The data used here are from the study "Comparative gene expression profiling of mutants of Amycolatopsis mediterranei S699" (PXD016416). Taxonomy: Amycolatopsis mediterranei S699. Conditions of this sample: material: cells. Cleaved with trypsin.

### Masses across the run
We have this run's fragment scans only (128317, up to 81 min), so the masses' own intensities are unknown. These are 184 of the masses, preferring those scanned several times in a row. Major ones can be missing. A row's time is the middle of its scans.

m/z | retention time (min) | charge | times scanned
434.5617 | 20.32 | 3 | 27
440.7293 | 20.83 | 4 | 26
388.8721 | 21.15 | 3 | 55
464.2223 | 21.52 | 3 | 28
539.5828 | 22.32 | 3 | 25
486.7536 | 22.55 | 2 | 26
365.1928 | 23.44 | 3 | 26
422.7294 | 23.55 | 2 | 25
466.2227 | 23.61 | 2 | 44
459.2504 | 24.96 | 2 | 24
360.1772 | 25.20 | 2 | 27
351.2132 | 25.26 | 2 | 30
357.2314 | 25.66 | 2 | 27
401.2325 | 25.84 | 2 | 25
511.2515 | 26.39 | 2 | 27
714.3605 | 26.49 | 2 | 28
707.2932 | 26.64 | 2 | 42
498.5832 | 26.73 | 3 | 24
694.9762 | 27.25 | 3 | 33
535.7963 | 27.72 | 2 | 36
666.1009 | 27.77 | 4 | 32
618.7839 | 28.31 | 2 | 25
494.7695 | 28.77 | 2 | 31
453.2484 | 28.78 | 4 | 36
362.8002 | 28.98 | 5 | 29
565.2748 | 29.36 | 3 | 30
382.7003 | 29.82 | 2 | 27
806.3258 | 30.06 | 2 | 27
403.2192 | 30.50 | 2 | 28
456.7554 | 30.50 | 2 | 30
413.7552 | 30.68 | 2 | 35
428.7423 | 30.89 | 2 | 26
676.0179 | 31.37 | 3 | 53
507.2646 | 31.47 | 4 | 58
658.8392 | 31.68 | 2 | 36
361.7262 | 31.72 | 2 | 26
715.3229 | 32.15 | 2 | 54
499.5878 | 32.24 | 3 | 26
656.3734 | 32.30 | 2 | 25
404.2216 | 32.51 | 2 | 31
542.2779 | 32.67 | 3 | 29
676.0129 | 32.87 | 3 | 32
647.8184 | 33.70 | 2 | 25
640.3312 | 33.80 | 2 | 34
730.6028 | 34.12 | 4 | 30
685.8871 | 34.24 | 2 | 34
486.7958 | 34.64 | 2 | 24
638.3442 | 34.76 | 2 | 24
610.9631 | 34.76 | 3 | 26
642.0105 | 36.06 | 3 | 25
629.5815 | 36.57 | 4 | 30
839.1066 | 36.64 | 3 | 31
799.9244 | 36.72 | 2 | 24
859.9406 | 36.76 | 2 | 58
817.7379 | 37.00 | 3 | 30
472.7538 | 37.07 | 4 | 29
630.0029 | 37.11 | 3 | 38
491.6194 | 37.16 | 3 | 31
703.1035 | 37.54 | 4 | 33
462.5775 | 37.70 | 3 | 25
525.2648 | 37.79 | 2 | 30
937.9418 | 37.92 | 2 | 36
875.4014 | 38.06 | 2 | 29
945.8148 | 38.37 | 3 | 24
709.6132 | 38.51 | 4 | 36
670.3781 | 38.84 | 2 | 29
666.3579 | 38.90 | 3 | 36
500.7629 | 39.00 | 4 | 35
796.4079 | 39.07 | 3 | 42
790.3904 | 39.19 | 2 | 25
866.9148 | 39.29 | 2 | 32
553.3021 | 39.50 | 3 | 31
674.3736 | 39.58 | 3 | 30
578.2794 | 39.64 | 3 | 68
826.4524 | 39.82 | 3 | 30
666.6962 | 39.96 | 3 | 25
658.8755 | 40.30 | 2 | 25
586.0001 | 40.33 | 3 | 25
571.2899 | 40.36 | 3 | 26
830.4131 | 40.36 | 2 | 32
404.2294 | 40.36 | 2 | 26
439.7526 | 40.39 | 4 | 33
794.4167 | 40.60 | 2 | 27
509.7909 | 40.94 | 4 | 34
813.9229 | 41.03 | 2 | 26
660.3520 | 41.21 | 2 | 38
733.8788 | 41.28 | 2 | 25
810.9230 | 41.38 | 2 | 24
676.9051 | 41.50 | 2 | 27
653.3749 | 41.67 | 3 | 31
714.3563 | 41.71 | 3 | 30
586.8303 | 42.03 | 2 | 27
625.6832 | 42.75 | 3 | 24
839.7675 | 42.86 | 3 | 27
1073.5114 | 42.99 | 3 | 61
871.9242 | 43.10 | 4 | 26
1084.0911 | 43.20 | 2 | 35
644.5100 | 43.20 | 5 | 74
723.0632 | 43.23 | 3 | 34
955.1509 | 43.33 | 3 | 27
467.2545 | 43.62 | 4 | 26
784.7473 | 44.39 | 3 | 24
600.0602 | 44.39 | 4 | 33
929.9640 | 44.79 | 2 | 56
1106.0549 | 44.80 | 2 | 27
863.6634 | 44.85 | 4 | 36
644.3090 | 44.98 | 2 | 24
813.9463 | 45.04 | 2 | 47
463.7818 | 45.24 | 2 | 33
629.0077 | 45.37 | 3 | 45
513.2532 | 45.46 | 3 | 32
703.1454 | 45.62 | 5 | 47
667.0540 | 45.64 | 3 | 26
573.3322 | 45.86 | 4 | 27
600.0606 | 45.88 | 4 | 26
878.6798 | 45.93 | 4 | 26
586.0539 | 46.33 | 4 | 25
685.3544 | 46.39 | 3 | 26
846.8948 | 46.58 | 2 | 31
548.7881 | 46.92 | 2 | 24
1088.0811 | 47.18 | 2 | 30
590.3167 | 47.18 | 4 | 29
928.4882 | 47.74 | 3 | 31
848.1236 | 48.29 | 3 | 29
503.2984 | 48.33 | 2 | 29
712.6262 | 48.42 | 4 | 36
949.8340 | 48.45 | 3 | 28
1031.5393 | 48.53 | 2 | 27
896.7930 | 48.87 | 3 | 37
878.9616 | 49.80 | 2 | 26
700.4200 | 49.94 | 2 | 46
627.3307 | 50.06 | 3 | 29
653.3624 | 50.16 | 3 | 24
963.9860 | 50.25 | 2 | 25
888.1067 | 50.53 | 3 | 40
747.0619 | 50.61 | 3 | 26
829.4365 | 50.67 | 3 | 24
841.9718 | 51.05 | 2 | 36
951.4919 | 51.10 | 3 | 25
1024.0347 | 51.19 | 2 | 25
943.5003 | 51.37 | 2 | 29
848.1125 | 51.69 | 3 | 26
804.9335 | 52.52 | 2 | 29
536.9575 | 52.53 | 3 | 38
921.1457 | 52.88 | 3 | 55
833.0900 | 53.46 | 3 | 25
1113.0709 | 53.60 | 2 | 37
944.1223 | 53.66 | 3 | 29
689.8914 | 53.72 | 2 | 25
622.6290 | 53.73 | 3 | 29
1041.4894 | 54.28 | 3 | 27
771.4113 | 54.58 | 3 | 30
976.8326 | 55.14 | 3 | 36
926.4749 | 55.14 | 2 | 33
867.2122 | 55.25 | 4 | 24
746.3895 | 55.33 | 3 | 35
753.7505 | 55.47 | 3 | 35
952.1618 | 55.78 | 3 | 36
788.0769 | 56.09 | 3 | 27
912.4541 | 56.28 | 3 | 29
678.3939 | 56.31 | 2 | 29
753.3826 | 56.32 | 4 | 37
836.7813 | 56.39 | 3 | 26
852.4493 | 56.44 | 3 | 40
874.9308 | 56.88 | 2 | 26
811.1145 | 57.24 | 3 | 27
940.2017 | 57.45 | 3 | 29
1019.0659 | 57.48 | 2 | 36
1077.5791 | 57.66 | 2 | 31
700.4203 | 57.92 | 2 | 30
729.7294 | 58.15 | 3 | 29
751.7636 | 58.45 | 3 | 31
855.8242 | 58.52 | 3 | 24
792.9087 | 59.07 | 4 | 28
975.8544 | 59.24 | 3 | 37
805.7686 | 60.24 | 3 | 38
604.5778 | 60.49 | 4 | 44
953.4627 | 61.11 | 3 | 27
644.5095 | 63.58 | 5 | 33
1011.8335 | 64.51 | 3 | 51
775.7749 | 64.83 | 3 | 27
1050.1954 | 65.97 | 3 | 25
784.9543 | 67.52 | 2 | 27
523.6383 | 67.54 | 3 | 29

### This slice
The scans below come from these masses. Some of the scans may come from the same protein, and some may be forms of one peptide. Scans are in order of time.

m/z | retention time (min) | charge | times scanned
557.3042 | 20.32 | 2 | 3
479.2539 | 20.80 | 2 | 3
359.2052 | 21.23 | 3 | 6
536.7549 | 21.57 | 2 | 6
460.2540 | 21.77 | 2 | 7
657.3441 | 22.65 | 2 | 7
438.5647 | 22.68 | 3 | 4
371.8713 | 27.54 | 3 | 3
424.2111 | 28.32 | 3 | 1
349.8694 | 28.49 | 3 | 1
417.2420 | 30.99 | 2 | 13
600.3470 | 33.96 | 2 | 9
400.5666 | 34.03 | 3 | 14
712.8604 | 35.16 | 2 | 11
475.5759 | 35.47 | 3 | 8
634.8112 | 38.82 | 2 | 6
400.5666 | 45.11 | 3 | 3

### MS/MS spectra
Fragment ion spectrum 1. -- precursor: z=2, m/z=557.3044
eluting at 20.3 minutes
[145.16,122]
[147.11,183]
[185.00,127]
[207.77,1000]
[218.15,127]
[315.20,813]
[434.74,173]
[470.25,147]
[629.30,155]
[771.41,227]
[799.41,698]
Top candidate: RNDKDGIPAK (confidence 0.90)
What each peak is: 147.11 y1, 218.15 y2, 315.20 y3, 470.25 y9-H2O^2, 629.30 b5, 771.41 a7, 799.41 b7

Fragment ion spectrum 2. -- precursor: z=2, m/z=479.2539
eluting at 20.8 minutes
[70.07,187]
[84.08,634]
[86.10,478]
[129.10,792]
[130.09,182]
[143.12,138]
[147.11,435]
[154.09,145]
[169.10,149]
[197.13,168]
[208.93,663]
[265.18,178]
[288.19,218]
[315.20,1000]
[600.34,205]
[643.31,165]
Relative to scan 1, the neutral mass is about 156.10 Da lighter. Recurring here: scan 1's y1 and y3. Moved by the same mass: that scan's b7 to 643.31 (b6 here).
Top candidate: NDKDGIPAK (confidence 0.90)
What each peak is: 70.07 Imm-P, 84.08 Imm-K-NH3, 86.10 Imm-L/I, 129.10 y1-H2O, 130.09 y1-NH3, 147.11 y1, 169.10 int(PA), 315.20 y3, 600.34 y6, 643.31 b6

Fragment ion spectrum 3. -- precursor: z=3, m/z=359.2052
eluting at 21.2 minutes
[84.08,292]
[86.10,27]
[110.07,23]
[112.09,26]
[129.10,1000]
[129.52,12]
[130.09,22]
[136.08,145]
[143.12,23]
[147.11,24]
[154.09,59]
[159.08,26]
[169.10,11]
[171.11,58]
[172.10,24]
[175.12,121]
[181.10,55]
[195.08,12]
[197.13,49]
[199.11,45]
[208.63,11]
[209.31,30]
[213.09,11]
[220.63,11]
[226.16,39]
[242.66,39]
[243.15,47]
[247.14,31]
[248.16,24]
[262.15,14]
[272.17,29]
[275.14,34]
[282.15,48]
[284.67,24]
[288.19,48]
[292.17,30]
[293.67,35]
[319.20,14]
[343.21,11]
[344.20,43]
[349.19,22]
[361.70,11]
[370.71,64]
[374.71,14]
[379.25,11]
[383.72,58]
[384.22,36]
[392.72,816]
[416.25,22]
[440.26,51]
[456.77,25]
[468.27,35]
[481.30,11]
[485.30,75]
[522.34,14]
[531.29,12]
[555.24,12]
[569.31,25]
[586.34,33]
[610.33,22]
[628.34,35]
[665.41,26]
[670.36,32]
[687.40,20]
Top candidate: YKPTTPGRR (confidence 0.99)
What each peak is: 84.08 Imm-K-NH3, 112.09 Imm-R-NH3, 136.08 Imm-Y, 175.12 y1, 243.15 y4^2, 262.15 y7^3, 275.14 b2-NH3, 284.67 y5-H2O^2, 292.17 b2, 293.67 y5^2, 344.20 y6^2, 383.72 y7-H2O^2, 384.22 y7-NH3^2, 392.72 y7^2, 456.77 y8^2, 468.27 y4-NH3, 485.30 y4, 569.31 y5-NH3, 586.34 y5, 610.33 int(PTTPGR)

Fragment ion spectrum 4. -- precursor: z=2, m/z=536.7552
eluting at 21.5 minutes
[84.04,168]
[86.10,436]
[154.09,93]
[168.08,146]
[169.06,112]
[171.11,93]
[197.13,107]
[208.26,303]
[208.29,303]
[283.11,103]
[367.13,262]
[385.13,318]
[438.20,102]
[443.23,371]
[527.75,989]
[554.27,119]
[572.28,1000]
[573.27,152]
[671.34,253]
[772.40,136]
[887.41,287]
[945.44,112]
Top candidate: QGDTVENGPR (confidence 0.99)
What each peak is: 84.04 Imm-E-H2O, 168.08 b2-H2O, 169.06 b2-NH3, 283.11 b3-H2O, 385.13 b4-NH3, 443.23 y4, 527.75 p-H2O^2, 554.27 y5-H2O, 572.28 y5, 671.34 y6, 772.40 y7, 887.41 y8

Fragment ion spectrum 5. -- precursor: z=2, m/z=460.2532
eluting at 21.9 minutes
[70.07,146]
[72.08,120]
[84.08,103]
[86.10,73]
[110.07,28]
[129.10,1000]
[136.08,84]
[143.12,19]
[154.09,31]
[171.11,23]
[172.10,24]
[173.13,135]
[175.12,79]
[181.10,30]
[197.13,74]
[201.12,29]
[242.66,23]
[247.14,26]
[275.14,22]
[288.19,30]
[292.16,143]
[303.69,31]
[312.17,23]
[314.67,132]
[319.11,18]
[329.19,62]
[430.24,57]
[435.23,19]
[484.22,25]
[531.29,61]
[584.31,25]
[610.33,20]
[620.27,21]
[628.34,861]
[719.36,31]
Compared with scan 3, the neutral mass is about 156.10 Da lighter. Shared peaks include that scan's b2 and y1. Shifted by that mass, divided by the ion's charge: scan 3's y4 to 329.19 (y3 here), y5 to 430.24 (y4 here), y7^2 to 314.67 (y6^2 here).
Top candidate: YKPTTPGR (confidence 0.99)
What each peak is: 70.07 Imm-P, 84.08 Imm-K-NH3, 136.08 Imm-Y, 175.12 y1, 275.14 b2-NH3, 292.16 b2, 312.17 y3-NH3, 314.67 y6^2, 329.19 y3, 430.24 y4, 531.29 y5, 610.33 y6-H2O, 628.34 y6

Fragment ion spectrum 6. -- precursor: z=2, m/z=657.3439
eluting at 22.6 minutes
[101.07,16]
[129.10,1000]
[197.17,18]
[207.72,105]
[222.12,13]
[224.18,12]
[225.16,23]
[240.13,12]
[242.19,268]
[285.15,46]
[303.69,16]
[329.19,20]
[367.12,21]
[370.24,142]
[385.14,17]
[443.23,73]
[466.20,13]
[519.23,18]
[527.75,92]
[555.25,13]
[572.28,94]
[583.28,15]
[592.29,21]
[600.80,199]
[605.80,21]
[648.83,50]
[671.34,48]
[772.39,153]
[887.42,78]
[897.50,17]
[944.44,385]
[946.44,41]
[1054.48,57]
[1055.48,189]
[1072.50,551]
Compared with scan 4, this peptide measures about 241.18 Da heavier. Shared peaks include that scan's y4, y5, y6, y7 and y8.
Top candidate: LKQGDTVENGPR (confidence 0.99)
What each peak is: 101.07 Imm-Q, 224.18 b2-H2O, 225.16 b2-NH3, 242.19 b2, 329.19 y3, 370.24 b3, 443.23 y4, 527.75 y10-H2O^2, 555.25 y5-NH3, 572.28 y5, 592.29 y11-NH3^2, 600.80 y11^2, 648.83 p-NH3^2, 671.34 y6, 772.39 y7, 887.42 y8, 944.44 y9, 1054.48 y10-H2O, 1055.48 y10-NH3, 1072.50 y10

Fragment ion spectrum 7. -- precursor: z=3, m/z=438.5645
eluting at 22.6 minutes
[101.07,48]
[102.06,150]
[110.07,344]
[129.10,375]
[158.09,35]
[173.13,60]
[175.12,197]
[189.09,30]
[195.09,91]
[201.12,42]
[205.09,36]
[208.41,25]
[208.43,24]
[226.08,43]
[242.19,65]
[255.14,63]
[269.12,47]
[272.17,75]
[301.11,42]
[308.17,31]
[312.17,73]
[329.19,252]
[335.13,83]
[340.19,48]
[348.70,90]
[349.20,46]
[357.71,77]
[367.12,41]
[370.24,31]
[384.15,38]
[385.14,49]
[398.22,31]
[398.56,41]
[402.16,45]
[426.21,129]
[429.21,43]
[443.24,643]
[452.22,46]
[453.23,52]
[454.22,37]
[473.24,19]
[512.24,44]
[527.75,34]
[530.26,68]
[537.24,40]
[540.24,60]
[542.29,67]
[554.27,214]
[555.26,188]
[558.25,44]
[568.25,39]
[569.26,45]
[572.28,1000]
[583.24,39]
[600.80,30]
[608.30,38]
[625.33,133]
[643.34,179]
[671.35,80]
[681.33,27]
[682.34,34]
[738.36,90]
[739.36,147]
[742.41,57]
Same neutral mass as scan 6, in a different charge state and at about the same time. Shared peaks include scan 6's b2, b3, y3, y4, y5, y6 and y11^2.
Top candidate: LKQGDTVENGPR (confidence 0.99)
What each peak is: 101.07 Imm-Q, 102.06 Imm-E, 158.09 y1-NH3, 173.13 int(TV-CO), 175.12 y1, 201.12 int(TV), 242.19 b2, 255.14 y2-NH3, 269.12 int(NGP), 272.17 y2, 301.11 int(QGD), 312.17 y3-NH3, 329.19 y3, 370.24 b3, 402.16 int(QGDT), 426.21 y4-NH3, 429.21 int(KQGD), 443.24 y4, 527.75 y10-H2O^2, 542.29 b5, 554.27 y5-H2O, 555.26 y5-NH3, 572.28 y5, 600.80 y11^2, 625.33 b6-H2O, 643.34 b6, 671.35 y6, 742.41 b7

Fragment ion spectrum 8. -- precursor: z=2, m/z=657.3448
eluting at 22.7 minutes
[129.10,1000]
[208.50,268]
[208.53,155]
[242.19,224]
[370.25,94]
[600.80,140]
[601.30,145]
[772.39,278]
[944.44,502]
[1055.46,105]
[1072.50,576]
The same precursor as scan 6 and at about the same time. The peaks in common include scan 6's b2, b3, y7, y9, y10 and y11^2.
Top candidate: LKQGDTVENGPR (confidence 0.90)
What each peak is: 242.19 b2, 370.25 b3, 600.80 y11^2, 601.30 y11^2 isotope, 772.39 y7, 944.44 y9, 1072.50 y10

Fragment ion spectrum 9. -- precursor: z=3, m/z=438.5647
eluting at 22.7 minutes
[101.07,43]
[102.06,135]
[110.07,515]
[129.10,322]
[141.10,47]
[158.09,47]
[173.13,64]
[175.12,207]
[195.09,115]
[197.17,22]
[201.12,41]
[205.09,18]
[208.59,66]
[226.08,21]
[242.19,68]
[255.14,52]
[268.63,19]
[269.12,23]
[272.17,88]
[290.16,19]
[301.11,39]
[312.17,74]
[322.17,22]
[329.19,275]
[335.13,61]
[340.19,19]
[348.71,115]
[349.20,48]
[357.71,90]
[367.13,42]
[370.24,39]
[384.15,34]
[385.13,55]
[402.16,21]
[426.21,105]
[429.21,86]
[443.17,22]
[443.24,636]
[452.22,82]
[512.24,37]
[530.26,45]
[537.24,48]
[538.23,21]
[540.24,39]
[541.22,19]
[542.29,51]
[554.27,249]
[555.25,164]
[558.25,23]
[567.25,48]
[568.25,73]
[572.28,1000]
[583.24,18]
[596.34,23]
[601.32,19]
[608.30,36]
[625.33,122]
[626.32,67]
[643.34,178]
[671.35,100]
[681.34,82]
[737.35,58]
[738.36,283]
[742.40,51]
Same precursor as scan 7 and at about the same time. Recurring here: scan 7's b6, b7, y1, y2, y3, y4, y5 and y6.
Top candidate: LKQGDTVENGPR (confidence 0.99)
What each peak is: 101.07 Imm-Q, 102.06 Imm-E, 158.09 y1-NH3, 173.13 int(TV-CO), 175.12 y1, 201.12 int(TV), 242.19 b2, 255.14 y2-NH3, 269.12 int(NGP), 272.17 y2, 301.11 int(QGD), 312.17 y3-NH3, 322.17 b6^2, 329.19 y3, 370.24 b3, 402.16 int(QGDT), 426.21 y4-NH3, 429.21 int(KQGD), 443.24 y4, 542.29 b5, 554.27 y5-H2O, 555.25 y5-NH3, 572.28 y5, 625.33 b6-H2O, 643.34 b6, 671.35 y6, 742.40 b7
Likely co-fragmented peptide: HGLDNYR (2+, m/z 437.71): 195.09 b2, 452.22 y3, 537.24 b5, 567.25 y4, 737.35 y6

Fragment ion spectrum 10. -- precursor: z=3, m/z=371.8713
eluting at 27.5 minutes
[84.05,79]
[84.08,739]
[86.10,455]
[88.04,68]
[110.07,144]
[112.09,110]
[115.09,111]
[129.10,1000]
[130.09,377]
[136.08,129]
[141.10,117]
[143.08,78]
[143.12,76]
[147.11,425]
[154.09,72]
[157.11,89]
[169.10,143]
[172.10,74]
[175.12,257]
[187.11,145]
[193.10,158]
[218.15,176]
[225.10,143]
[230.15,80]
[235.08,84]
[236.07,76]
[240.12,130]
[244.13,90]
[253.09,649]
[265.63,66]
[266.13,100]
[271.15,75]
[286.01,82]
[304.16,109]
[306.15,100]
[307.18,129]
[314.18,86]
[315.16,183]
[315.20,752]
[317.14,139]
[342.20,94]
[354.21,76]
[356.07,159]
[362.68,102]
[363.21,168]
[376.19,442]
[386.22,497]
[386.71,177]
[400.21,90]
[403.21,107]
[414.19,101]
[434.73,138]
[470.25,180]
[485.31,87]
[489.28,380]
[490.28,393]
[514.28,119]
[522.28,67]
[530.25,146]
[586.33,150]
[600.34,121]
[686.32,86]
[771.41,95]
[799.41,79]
Same neutral mass as scan 1, in a different charge state, but 7 min later. The peaks in common include scan 1's b7, y1, y2 and y3.
Top candidate: RNDKDGIPAK (confidence 0.99)
What each peak is: 84.08 Imm-K-NH3, 86.10 Imm-L/I, 88.04 Imm-D, 112.09 Imm-R-NH3, 129.10 y1-H2O, 130.09 y1-NH3, 147.11 y1, 218.15 y2, 271.15 b2, 306.15 b5-H2O^2, 315.16 b5^2, 315.20 y3, 400.21 b7^2, 470.25 y9-H2O^2, 485.31 y5, 514.28 b4, 600.34 y6, 686.32 b6, 771.41 a7, 799.41 b7

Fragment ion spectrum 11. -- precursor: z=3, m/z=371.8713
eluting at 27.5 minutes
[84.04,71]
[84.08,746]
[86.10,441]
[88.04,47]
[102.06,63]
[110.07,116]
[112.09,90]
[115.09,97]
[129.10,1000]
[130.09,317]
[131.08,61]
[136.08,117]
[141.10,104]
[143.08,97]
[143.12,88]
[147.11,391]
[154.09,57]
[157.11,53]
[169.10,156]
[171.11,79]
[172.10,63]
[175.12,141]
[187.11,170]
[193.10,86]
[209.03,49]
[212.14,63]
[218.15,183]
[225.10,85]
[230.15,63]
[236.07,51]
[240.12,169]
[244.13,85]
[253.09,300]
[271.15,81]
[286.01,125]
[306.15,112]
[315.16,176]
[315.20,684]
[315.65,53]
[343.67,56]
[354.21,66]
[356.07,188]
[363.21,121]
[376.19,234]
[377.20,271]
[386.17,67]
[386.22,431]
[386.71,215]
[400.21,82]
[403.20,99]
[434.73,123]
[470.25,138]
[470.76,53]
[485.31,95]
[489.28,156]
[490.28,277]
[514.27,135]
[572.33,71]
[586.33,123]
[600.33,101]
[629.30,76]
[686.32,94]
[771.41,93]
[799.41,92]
The same precursor as scan 10 and at about the same time. Shared peaks include that scan's b6, b7, b7^2, y1, y2, y3, y5 and y6.
Top candidate: RNDKDGIPAK (confidence 0.99)
What each peak is: 84.08 Imm-K-NH3, 86.10 Imm-L/I, 88.04 Imm-D, 112.09 Imm-R-NH3, 129.10 y1-H2O, 130.09 y1-NH3, 147.11 y1, 218.15 y2, 271.15 b2, 306.15 b5-H2O^2, 315.16 b5^2, 315.20 y3, 343.67 b6^2, 400.21 b7^2, 470.25 y9-H2O^2, 485.31 y5, 514.27 b4, 600.33 y6, 629.30 b5, 686.32 b6, 771.41 a7, 799.41 b7

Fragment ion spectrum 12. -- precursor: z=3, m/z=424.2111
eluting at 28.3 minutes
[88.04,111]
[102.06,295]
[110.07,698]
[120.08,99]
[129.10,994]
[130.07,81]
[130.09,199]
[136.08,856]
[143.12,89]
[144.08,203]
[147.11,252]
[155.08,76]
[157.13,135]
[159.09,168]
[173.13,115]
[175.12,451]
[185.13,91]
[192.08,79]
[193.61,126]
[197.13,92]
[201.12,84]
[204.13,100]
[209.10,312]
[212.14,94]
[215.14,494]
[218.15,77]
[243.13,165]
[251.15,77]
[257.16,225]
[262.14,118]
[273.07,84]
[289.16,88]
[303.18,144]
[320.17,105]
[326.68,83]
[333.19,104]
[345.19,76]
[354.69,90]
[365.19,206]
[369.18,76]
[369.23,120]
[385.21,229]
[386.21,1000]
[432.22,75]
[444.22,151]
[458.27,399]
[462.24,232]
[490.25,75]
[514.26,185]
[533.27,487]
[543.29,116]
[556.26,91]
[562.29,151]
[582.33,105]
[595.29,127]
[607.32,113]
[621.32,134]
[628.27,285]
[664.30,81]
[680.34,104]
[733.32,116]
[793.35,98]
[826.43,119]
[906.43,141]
Top candidate: [+57.0215]-VAHIEYDPNR (confidence 0.40); else VAH[+57.0215]IEYDPNR (confidence 0.30)
The peaks do not settle the modification site.
What each peak is (top candidate): 88.04 Imm-D, 102.06 Imm-E, 110.07 Imm-H, 129.10 a1, 136.08 Imm-Y, 175.12 y1, 193.61 y3^2, 289.16 y2, 365.19 b3, 369.18 y3-NH3, 386.21 y3, 607.32 b5, 664.30 y5, 793.35 y6, 906.43 y7

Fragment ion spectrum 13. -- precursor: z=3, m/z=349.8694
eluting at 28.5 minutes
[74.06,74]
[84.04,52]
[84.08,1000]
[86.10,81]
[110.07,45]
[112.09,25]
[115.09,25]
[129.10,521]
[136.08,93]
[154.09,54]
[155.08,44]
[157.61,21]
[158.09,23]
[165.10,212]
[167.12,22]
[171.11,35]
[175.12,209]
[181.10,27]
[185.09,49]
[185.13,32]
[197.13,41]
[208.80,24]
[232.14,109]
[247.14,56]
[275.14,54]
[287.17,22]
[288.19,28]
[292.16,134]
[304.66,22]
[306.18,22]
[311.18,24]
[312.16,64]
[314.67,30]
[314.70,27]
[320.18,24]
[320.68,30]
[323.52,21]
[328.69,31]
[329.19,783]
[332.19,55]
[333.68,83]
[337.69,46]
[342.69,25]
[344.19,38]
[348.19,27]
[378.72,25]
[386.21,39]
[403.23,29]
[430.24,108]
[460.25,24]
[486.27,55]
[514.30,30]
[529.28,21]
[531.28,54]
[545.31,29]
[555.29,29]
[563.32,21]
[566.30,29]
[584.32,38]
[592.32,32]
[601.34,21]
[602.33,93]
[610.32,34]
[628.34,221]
Compared with scan 5, the neutral mass is about 128.09 Da heavier. Shared peaks include that scan's y1, y3, y4, y5, y6 and y6^2.
Top candidate: KYKPTTPGR (confidence 0.99)
What each peak is: 74.06 Imm-T, 84.08 Imm-K-NH3, 112.09 Imm-R-NH3, 136.08 Imm-Y, 155.08 int(PG), 158.09 y1-NH3, 165.10 y3^2, 175.12 y1, 232.14 y2, 275.14 b2-NH3, 292.16 b2, 311.18 y3-H2O, 312.16 y3-NH3, 314.67 y6^2, 329.19 y3, 344.19 p-NH3^3, 378.72 y7^2, 403.23 b3-NH3, 430.24 y4, 460.25 y8^2, 531.28 y5, 610.32 y6-H2O, 628.34 y6

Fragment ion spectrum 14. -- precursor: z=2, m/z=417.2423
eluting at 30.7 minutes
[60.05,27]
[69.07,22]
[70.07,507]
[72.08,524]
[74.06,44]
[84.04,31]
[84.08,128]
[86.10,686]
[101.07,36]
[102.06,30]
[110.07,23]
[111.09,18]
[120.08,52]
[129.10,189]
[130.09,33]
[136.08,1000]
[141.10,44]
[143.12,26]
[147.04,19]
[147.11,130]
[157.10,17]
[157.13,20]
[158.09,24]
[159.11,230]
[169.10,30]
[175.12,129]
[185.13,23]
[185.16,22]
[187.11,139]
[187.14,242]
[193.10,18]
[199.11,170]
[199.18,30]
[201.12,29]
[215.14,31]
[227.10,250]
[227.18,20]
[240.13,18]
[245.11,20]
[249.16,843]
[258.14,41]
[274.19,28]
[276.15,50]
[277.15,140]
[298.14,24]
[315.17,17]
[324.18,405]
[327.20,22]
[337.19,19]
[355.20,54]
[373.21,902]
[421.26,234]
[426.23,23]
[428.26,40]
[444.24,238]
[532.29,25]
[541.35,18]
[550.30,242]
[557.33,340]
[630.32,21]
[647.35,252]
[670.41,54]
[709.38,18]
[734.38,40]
Top candidate: YIIAPEK (confidence 0.99)
What each peak is: 70.07 Imm-P, 84.04 Imm-E-H2O, 84.08 Imm-K-NH3, 86.10 Imm-L/I, 102.06 Imm-E, 129.10 y1-H2O, 130.09 y1-NH3, 136.08 Imm-Y, 141.10 int(AP-CO), 147.11 y1, 157.13 int(IA-CO), 169.10 int(AP), 185.13 int(IA), 199.11 int(PE-CO), 199.18 int(II-CO), 227.10 int(PE), 227.18 int(II), 249.16 a2, 258.14 y2-H2O, 276.15 y2, 277.15 b2, 298.14 int(APE), 355.20 y3-H2O, 373.21 y3, 426.23 y4-H2O, 444.24 y4, 557.33 y5, 670.41 y6
Likely co-fragmented peptide: VSPEFVR (2+, m/z 417.23): 175.12 y1, 187.11 b2, 274.19 y2, 421.26 y3, 550.30 y4, 647.35 y5, 734.38 y6

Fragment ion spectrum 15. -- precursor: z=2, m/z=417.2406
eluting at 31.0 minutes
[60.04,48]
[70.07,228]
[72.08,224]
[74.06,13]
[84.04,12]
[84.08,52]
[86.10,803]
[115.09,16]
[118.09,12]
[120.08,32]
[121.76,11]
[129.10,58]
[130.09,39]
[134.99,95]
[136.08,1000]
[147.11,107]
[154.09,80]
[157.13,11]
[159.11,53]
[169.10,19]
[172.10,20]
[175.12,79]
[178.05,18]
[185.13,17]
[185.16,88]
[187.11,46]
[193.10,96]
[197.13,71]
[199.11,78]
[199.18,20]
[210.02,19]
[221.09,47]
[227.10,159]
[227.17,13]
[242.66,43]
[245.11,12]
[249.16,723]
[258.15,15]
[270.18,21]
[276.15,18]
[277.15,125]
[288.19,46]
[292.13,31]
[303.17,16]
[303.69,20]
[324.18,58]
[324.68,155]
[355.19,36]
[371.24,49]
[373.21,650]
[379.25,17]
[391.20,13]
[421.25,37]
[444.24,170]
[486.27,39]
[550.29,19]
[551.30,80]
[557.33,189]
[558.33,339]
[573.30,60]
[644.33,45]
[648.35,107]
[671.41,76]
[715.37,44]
The same precursor as scan 14 and at about the same time. The peaks in common include that scan's b2, y1, y2, y3, y4 and y5.
Top candidate: YIIAPEK (confidence 0.99)
What each peak is: 70.07 Imm-P, 84.04 Imm-E-H2O, 84.08 Imm-K-NH3, 86.10 Imm-L/I, 129.10 y1-H2O, 130.09 y1-NH3, 136.08 Imm-Y, 147.11 y1, 157.13 int(IA-CO), 169.10 int(AP), 185.13 int(IA), 199.11 int(PE-CO), 199.18 int(II-CO), 227.10 int(PE), 227.17 int(II), 249.16 a2, 258.15 y2-H2O, 276.15 y2, 277.15 b2, 355.19 y3-H2O, 373.21 y3, 444.24 y4, 557.33 y5, 558.33 b5

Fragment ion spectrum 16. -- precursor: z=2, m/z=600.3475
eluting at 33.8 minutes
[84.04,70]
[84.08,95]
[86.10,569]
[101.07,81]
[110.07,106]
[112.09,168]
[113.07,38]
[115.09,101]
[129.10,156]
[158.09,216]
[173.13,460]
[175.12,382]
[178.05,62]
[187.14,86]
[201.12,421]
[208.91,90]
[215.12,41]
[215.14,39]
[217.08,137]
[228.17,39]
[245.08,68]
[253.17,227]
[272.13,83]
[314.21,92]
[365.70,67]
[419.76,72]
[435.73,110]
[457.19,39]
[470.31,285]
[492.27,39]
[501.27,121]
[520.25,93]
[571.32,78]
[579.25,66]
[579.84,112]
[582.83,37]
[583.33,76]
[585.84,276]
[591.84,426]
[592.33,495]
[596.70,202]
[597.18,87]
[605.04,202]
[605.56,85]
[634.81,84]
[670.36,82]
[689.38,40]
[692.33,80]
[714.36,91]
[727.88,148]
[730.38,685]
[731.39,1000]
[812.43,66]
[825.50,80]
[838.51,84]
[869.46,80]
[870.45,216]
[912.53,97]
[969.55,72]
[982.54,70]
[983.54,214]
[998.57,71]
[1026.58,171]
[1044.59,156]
Top candidate: SLLRPLSGSGGR (confidence 0.90)
What each peak is: 86.10 Imm-L/I, 112.09 Imm-R-NH3, 158.09 y1-NH3, 173.13 a2, 175.12 y1, 201.12 b2, 215.12 y2-NH3, 272.13 y3-NH3, 314.21 b3, 365.70 y8^2, 470.31 b4, 520.25 y6, 730.38 y8, 869.46 y9-NH3, 982.54 y10-NH3

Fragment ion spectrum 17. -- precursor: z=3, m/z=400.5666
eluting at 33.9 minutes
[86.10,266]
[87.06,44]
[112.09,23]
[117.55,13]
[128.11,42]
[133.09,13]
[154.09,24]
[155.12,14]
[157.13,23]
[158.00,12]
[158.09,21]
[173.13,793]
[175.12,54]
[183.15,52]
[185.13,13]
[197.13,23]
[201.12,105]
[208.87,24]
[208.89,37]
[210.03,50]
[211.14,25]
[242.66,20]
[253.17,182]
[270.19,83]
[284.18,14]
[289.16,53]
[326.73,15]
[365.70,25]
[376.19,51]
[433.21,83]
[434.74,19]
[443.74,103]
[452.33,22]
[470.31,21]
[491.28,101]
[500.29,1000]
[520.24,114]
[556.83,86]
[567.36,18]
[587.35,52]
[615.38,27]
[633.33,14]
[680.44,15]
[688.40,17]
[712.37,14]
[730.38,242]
Same neutral mass as scan 16, at another charge and at about the same time. The peaks in common include scan 16's b2, b4, y1, y6, y8 and y8^2.
Top candidate: SLLRPLSGSGGR (confidence 0.99)
What each peak is: 86.10 Imm-L/I, 112.09 Imm-R-NH3, 158.09 y1-NH3, 173.13 a2, 175.12 y1, 183.15 int(PL-CO), 201.12 b2, 211.14 int(PL), 270.19 int(LR), 284.18 b5^2, 289.16 y3, 365.70 y8^2, 376.19 y4, 433.21 y5, 434.74 y9-H2O^2, 443.74 y9^2, 470.31 b4, 491.28 y10-H2O^2, 500.29 y10^2, 520.24 y6, 556.83 y11^2, 567.36 b5, 633.33 y7, 680.44 b6, 712.37 y8-H2O, 730.38 y8

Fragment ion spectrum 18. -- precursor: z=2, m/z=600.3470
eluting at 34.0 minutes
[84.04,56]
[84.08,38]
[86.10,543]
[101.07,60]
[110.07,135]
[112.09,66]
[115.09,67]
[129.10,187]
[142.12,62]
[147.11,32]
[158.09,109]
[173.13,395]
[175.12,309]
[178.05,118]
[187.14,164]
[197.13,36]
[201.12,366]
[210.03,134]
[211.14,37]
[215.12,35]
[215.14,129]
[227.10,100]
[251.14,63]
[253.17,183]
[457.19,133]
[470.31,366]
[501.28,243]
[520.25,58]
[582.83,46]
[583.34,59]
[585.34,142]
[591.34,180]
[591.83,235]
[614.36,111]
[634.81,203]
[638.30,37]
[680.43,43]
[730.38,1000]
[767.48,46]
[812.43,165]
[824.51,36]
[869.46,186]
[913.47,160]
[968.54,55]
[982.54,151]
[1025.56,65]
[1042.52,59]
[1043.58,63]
Same precursor as scan 16 and at about the same time. Shared peaks include scan 16's b2, b4, y1, y6 and y8.
Top candidate: SLLRPLSGSGGR (confidence 0.99)
What each peak is: 86.10 Imm-L/I, 112.09 Imm-R-NH3, 158.09 y1-NH3, 173.13 a2, 175.12 y1, 201.12 b2, 211.14 int(PL), 215.12 y2-NH3, 470.31 b4, 520.25 y6, 591.34 p-H2O^2, 591.83 p-NH3^2, 680.43 b6, 730.38 y8, 767.48 b7, 824.51 b8, 869.46 y9-NH3, 968.54 b10, 982.54 y10-NH3, 1025.56 b11

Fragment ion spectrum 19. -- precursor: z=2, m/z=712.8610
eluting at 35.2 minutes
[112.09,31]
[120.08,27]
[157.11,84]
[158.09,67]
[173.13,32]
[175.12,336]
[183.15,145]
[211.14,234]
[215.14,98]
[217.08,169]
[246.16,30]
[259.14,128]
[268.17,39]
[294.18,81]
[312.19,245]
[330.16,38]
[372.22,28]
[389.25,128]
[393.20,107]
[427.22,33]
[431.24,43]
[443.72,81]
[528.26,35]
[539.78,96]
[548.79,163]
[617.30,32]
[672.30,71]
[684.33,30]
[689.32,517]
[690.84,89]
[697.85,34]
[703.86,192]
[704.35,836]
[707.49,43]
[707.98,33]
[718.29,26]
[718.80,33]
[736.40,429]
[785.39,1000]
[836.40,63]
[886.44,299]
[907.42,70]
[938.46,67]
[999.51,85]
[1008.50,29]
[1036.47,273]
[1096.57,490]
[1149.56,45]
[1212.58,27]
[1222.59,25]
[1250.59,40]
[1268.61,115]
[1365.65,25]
Top candidate: RGSSVSDFAEITR (confidence 0.99)
What each peak is: 112.09 Imm-R-NH3, 120.08 Imm-F, 157.11 y1-H2O, 158.09 y1-NH3, 175.12 y1, 215.14 int(IT), 259.14 y2-NH3, 372.22 y3-NH3, 389.25 y3, 672.30 b7-NH3, 689.32 b7, 703.86 p-H2O^2, 704.35 p-NH3^2, 736.40 y6, 836.40 b8, 907.42 b9, 938.46 y8, 1036.47 b10, 1149.56 b11, 1250.59 b12, 1268.61 y12
Likely co-fragmented peptide: TDIPLTPAGEGQAR (2+, m/z 713.37): 217.08 b2, 246.16 y2, 330.16 b3, 427.22 b4, 431.24 y4, 617.30 y6, 785.39 y8, 886.44 y9, 1096.57 y11

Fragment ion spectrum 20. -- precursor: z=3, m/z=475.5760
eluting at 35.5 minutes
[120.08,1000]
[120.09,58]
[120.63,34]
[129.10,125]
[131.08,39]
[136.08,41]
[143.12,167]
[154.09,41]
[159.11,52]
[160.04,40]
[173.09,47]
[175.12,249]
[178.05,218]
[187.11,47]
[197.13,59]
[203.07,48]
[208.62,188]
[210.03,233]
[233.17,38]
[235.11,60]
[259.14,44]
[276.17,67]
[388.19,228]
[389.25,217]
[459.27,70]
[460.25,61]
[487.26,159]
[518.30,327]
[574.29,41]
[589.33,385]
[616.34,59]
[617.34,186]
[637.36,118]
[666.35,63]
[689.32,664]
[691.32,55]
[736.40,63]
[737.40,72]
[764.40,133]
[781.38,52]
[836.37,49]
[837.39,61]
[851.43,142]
Same neutral mass as scan 19, in a different charge state and at about the same time. Shared peaks include scan 19's b7, y1, y3 and y6.
Top candidate: RGSSVSDFAEITR (confidence 0.99)
What each peak is: 120.08 Imm-F, 159.11 int(SV-CO), 175.12 y1, 187.11 int(SV), 203.07 int(SD), 259.14 y2-NH3, 276.17 y2, 388.19 b4, 389.25 y3, 459.27 a5, 487.26 b5, 518.30 y4, 574.29 b6, 589.33 y5, 689.32 b7, 736.40 y6, 851.43 y7

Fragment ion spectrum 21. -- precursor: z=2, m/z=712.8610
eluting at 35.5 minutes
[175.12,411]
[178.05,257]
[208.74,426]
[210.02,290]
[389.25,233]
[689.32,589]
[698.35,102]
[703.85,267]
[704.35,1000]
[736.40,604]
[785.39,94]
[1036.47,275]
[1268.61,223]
Same precursor as scan 19 and at about the same time. The peaks in common include that scan's b7, b10, y1, y3, y6 and y12.
Top candidate: RGSSVSDFAEITR (confidence 0.90)
What each peak is: 175.12 y1, 389.25 y3, 689.32 b7, 703.85 p-H2O^2, 704.35 p-NH3^2, 736.40 y6, 1036.47 b10, 1268.61 y12

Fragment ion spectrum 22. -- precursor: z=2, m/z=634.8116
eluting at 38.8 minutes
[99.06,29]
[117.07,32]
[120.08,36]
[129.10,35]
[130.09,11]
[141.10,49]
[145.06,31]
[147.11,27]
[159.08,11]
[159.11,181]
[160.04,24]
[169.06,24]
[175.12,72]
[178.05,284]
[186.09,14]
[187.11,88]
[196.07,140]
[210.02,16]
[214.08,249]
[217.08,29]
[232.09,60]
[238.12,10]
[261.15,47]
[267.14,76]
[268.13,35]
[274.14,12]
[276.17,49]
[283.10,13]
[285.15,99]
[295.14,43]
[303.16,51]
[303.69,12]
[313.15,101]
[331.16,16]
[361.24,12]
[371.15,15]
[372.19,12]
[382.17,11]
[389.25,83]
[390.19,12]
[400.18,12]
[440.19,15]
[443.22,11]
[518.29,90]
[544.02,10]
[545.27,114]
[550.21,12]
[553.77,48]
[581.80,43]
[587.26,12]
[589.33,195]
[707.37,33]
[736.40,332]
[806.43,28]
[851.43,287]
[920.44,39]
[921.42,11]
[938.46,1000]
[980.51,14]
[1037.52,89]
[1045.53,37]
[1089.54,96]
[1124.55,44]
Compared with scan 20, this peptide measures about 156.10 Da lighter. Shared peaks include that scan's y1, y2, y3, y4, y5, y6 and y7. Moved by the same mass: scan 20's b4 to 232.09 (b3 here), b5 to 331.16 (b4 here).
Top candidate: GSSVSDFAEITR (confidence 0.99)
What each peak is: 117.07 a2, 120.08 Imm-F, 145.06 b2, 159.11 int(SV-CO), 175.12 y1, 187.11 int(SV), 214.08 b3-H2O, 232.09 b3, 274.14 int(SSV), 276.17 y2, 303.16 a4, 313.15 b4-H2O, 331.16 b4, 389.25 y3, 400.18 b5-H2O, 518.29 y4, 553.77 y10-H2O^2, 589.33 y5, 736.40 y6, 851.43 y7, 920.44 y8-H2O, 921.42 y8-NH3, 938.46 y8, 1037.52 y9

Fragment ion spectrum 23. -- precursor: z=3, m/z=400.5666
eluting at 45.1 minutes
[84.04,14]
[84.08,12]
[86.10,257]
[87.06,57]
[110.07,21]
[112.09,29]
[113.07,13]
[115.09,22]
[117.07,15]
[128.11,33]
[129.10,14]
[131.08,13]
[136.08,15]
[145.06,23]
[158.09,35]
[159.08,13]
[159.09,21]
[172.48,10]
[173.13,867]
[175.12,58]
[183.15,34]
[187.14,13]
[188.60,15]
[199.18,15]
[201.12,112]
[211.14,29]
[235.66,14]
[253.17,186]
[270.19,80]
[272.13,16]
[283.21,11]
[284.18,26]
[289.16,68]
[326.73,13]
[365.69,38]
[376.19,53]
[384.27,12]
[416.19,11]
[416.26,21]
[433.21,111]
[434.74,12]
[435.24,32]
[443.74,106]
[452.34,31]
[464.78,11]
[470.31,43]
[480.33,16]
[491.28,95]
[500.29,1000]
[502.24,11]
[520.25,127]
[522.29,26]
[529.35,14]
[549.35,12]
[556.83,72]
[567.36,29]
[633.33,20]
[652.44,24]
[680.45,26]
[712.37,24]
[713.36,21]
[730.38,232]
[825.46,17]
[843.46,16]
The same precursor as scan 17, but 11 min later. Shared peaks include scan 17's y5, y6, y7, y8, y8^2, y9^2, y10^2 and y11^2.
Top candidate: SLLRPLSGSGGR (confidence 0.99)
What each peak is: 86.10 Imm-L/I, 112.09 Imm-R-NH3, 117.07 int(SG-CO), 145.06 int(SG), 158.09 y1-NH3, 173.13 a2, 175.12 y1, 183.15 int(PL-CO), 188.60 y4^2, 201.12 b2, 211.14 int(PL), 235.66 b4^2, 270.19 int(LR), 272.13 y3-NH3, 284.18 b5^2, 289.16 y3, 365.69 y8^2, 376.19 y4, 416.19 y5-NH3, 433.21 y5, 434.74 y9-H2O^2, 435.24 y9-NH3^2, 443.74 y9^2, 470.31 b4, 480.33 int(LLRP), 491.28 y10-H2O^2, 500.29 y10^2, 502.24 y6-H2O, 520.25 y6, 549.35 b5-H2O, 556.83 y11^2, 567.36 b5, 633.33 y7, 680.45 b6, 712.37 y8-H2O, 713.36 y8-NH3, 730.38 y8

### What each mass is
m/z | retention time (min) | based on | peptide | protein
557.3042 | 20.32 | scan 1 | RNDKDGIPAK | rplB
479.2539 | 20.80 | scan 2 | NDKDGIPAK | rplB
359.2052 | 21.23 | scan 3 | YKPTTPGRR | rplB
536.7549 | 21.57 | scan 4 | QGDTVENGPR | rplB
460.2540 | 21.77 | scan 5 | YKPTTPGR | rplB
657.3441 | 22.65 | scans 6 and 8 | LKQGDTVENGPR | rplB
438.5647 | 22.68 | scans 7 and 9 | LKQGDTVENGPR | rplB
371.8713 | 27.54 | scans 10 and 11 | RNDKDGIPAK | rplB
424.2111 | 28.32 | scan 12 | [+57.0215]-VAHIEYDPNR (only a guess) | rplB, if the peptide is right
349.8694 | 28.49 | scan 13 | KYKPTTPGR | rplB
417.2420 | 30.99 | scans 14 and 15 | YIIAPEK | rplB
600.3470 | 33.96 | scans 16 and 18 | SLLRPLSGSGGR | rplB
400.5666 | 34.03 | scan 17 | SLLRPLSGSGGR | rplB
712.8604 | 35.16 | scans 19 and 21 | RGSSVSDFAEITR | rplB
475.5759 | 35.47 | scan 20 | RGSSVSDFAEITR | rplB
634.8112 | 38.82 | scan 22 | GSSVSDFAEITR | rplB
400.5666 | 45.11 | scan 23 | SLLRPLSGSGGR | rplB

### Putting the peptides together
- Scans 1, 2, 3, 4, 5, 6, 7, 8, 9, 10, 11, 13, 14, 15, 16, 17, 18, 19, 20, 21, 22 and 23: 11 peptides of Large ribosomal subunit protein uL2 (rplB, A0A9R0NRE5). These scans cover residues 5-26, 32-43, 69-78 and 104-122 of its 278 residues. Scan 12 may belong here too.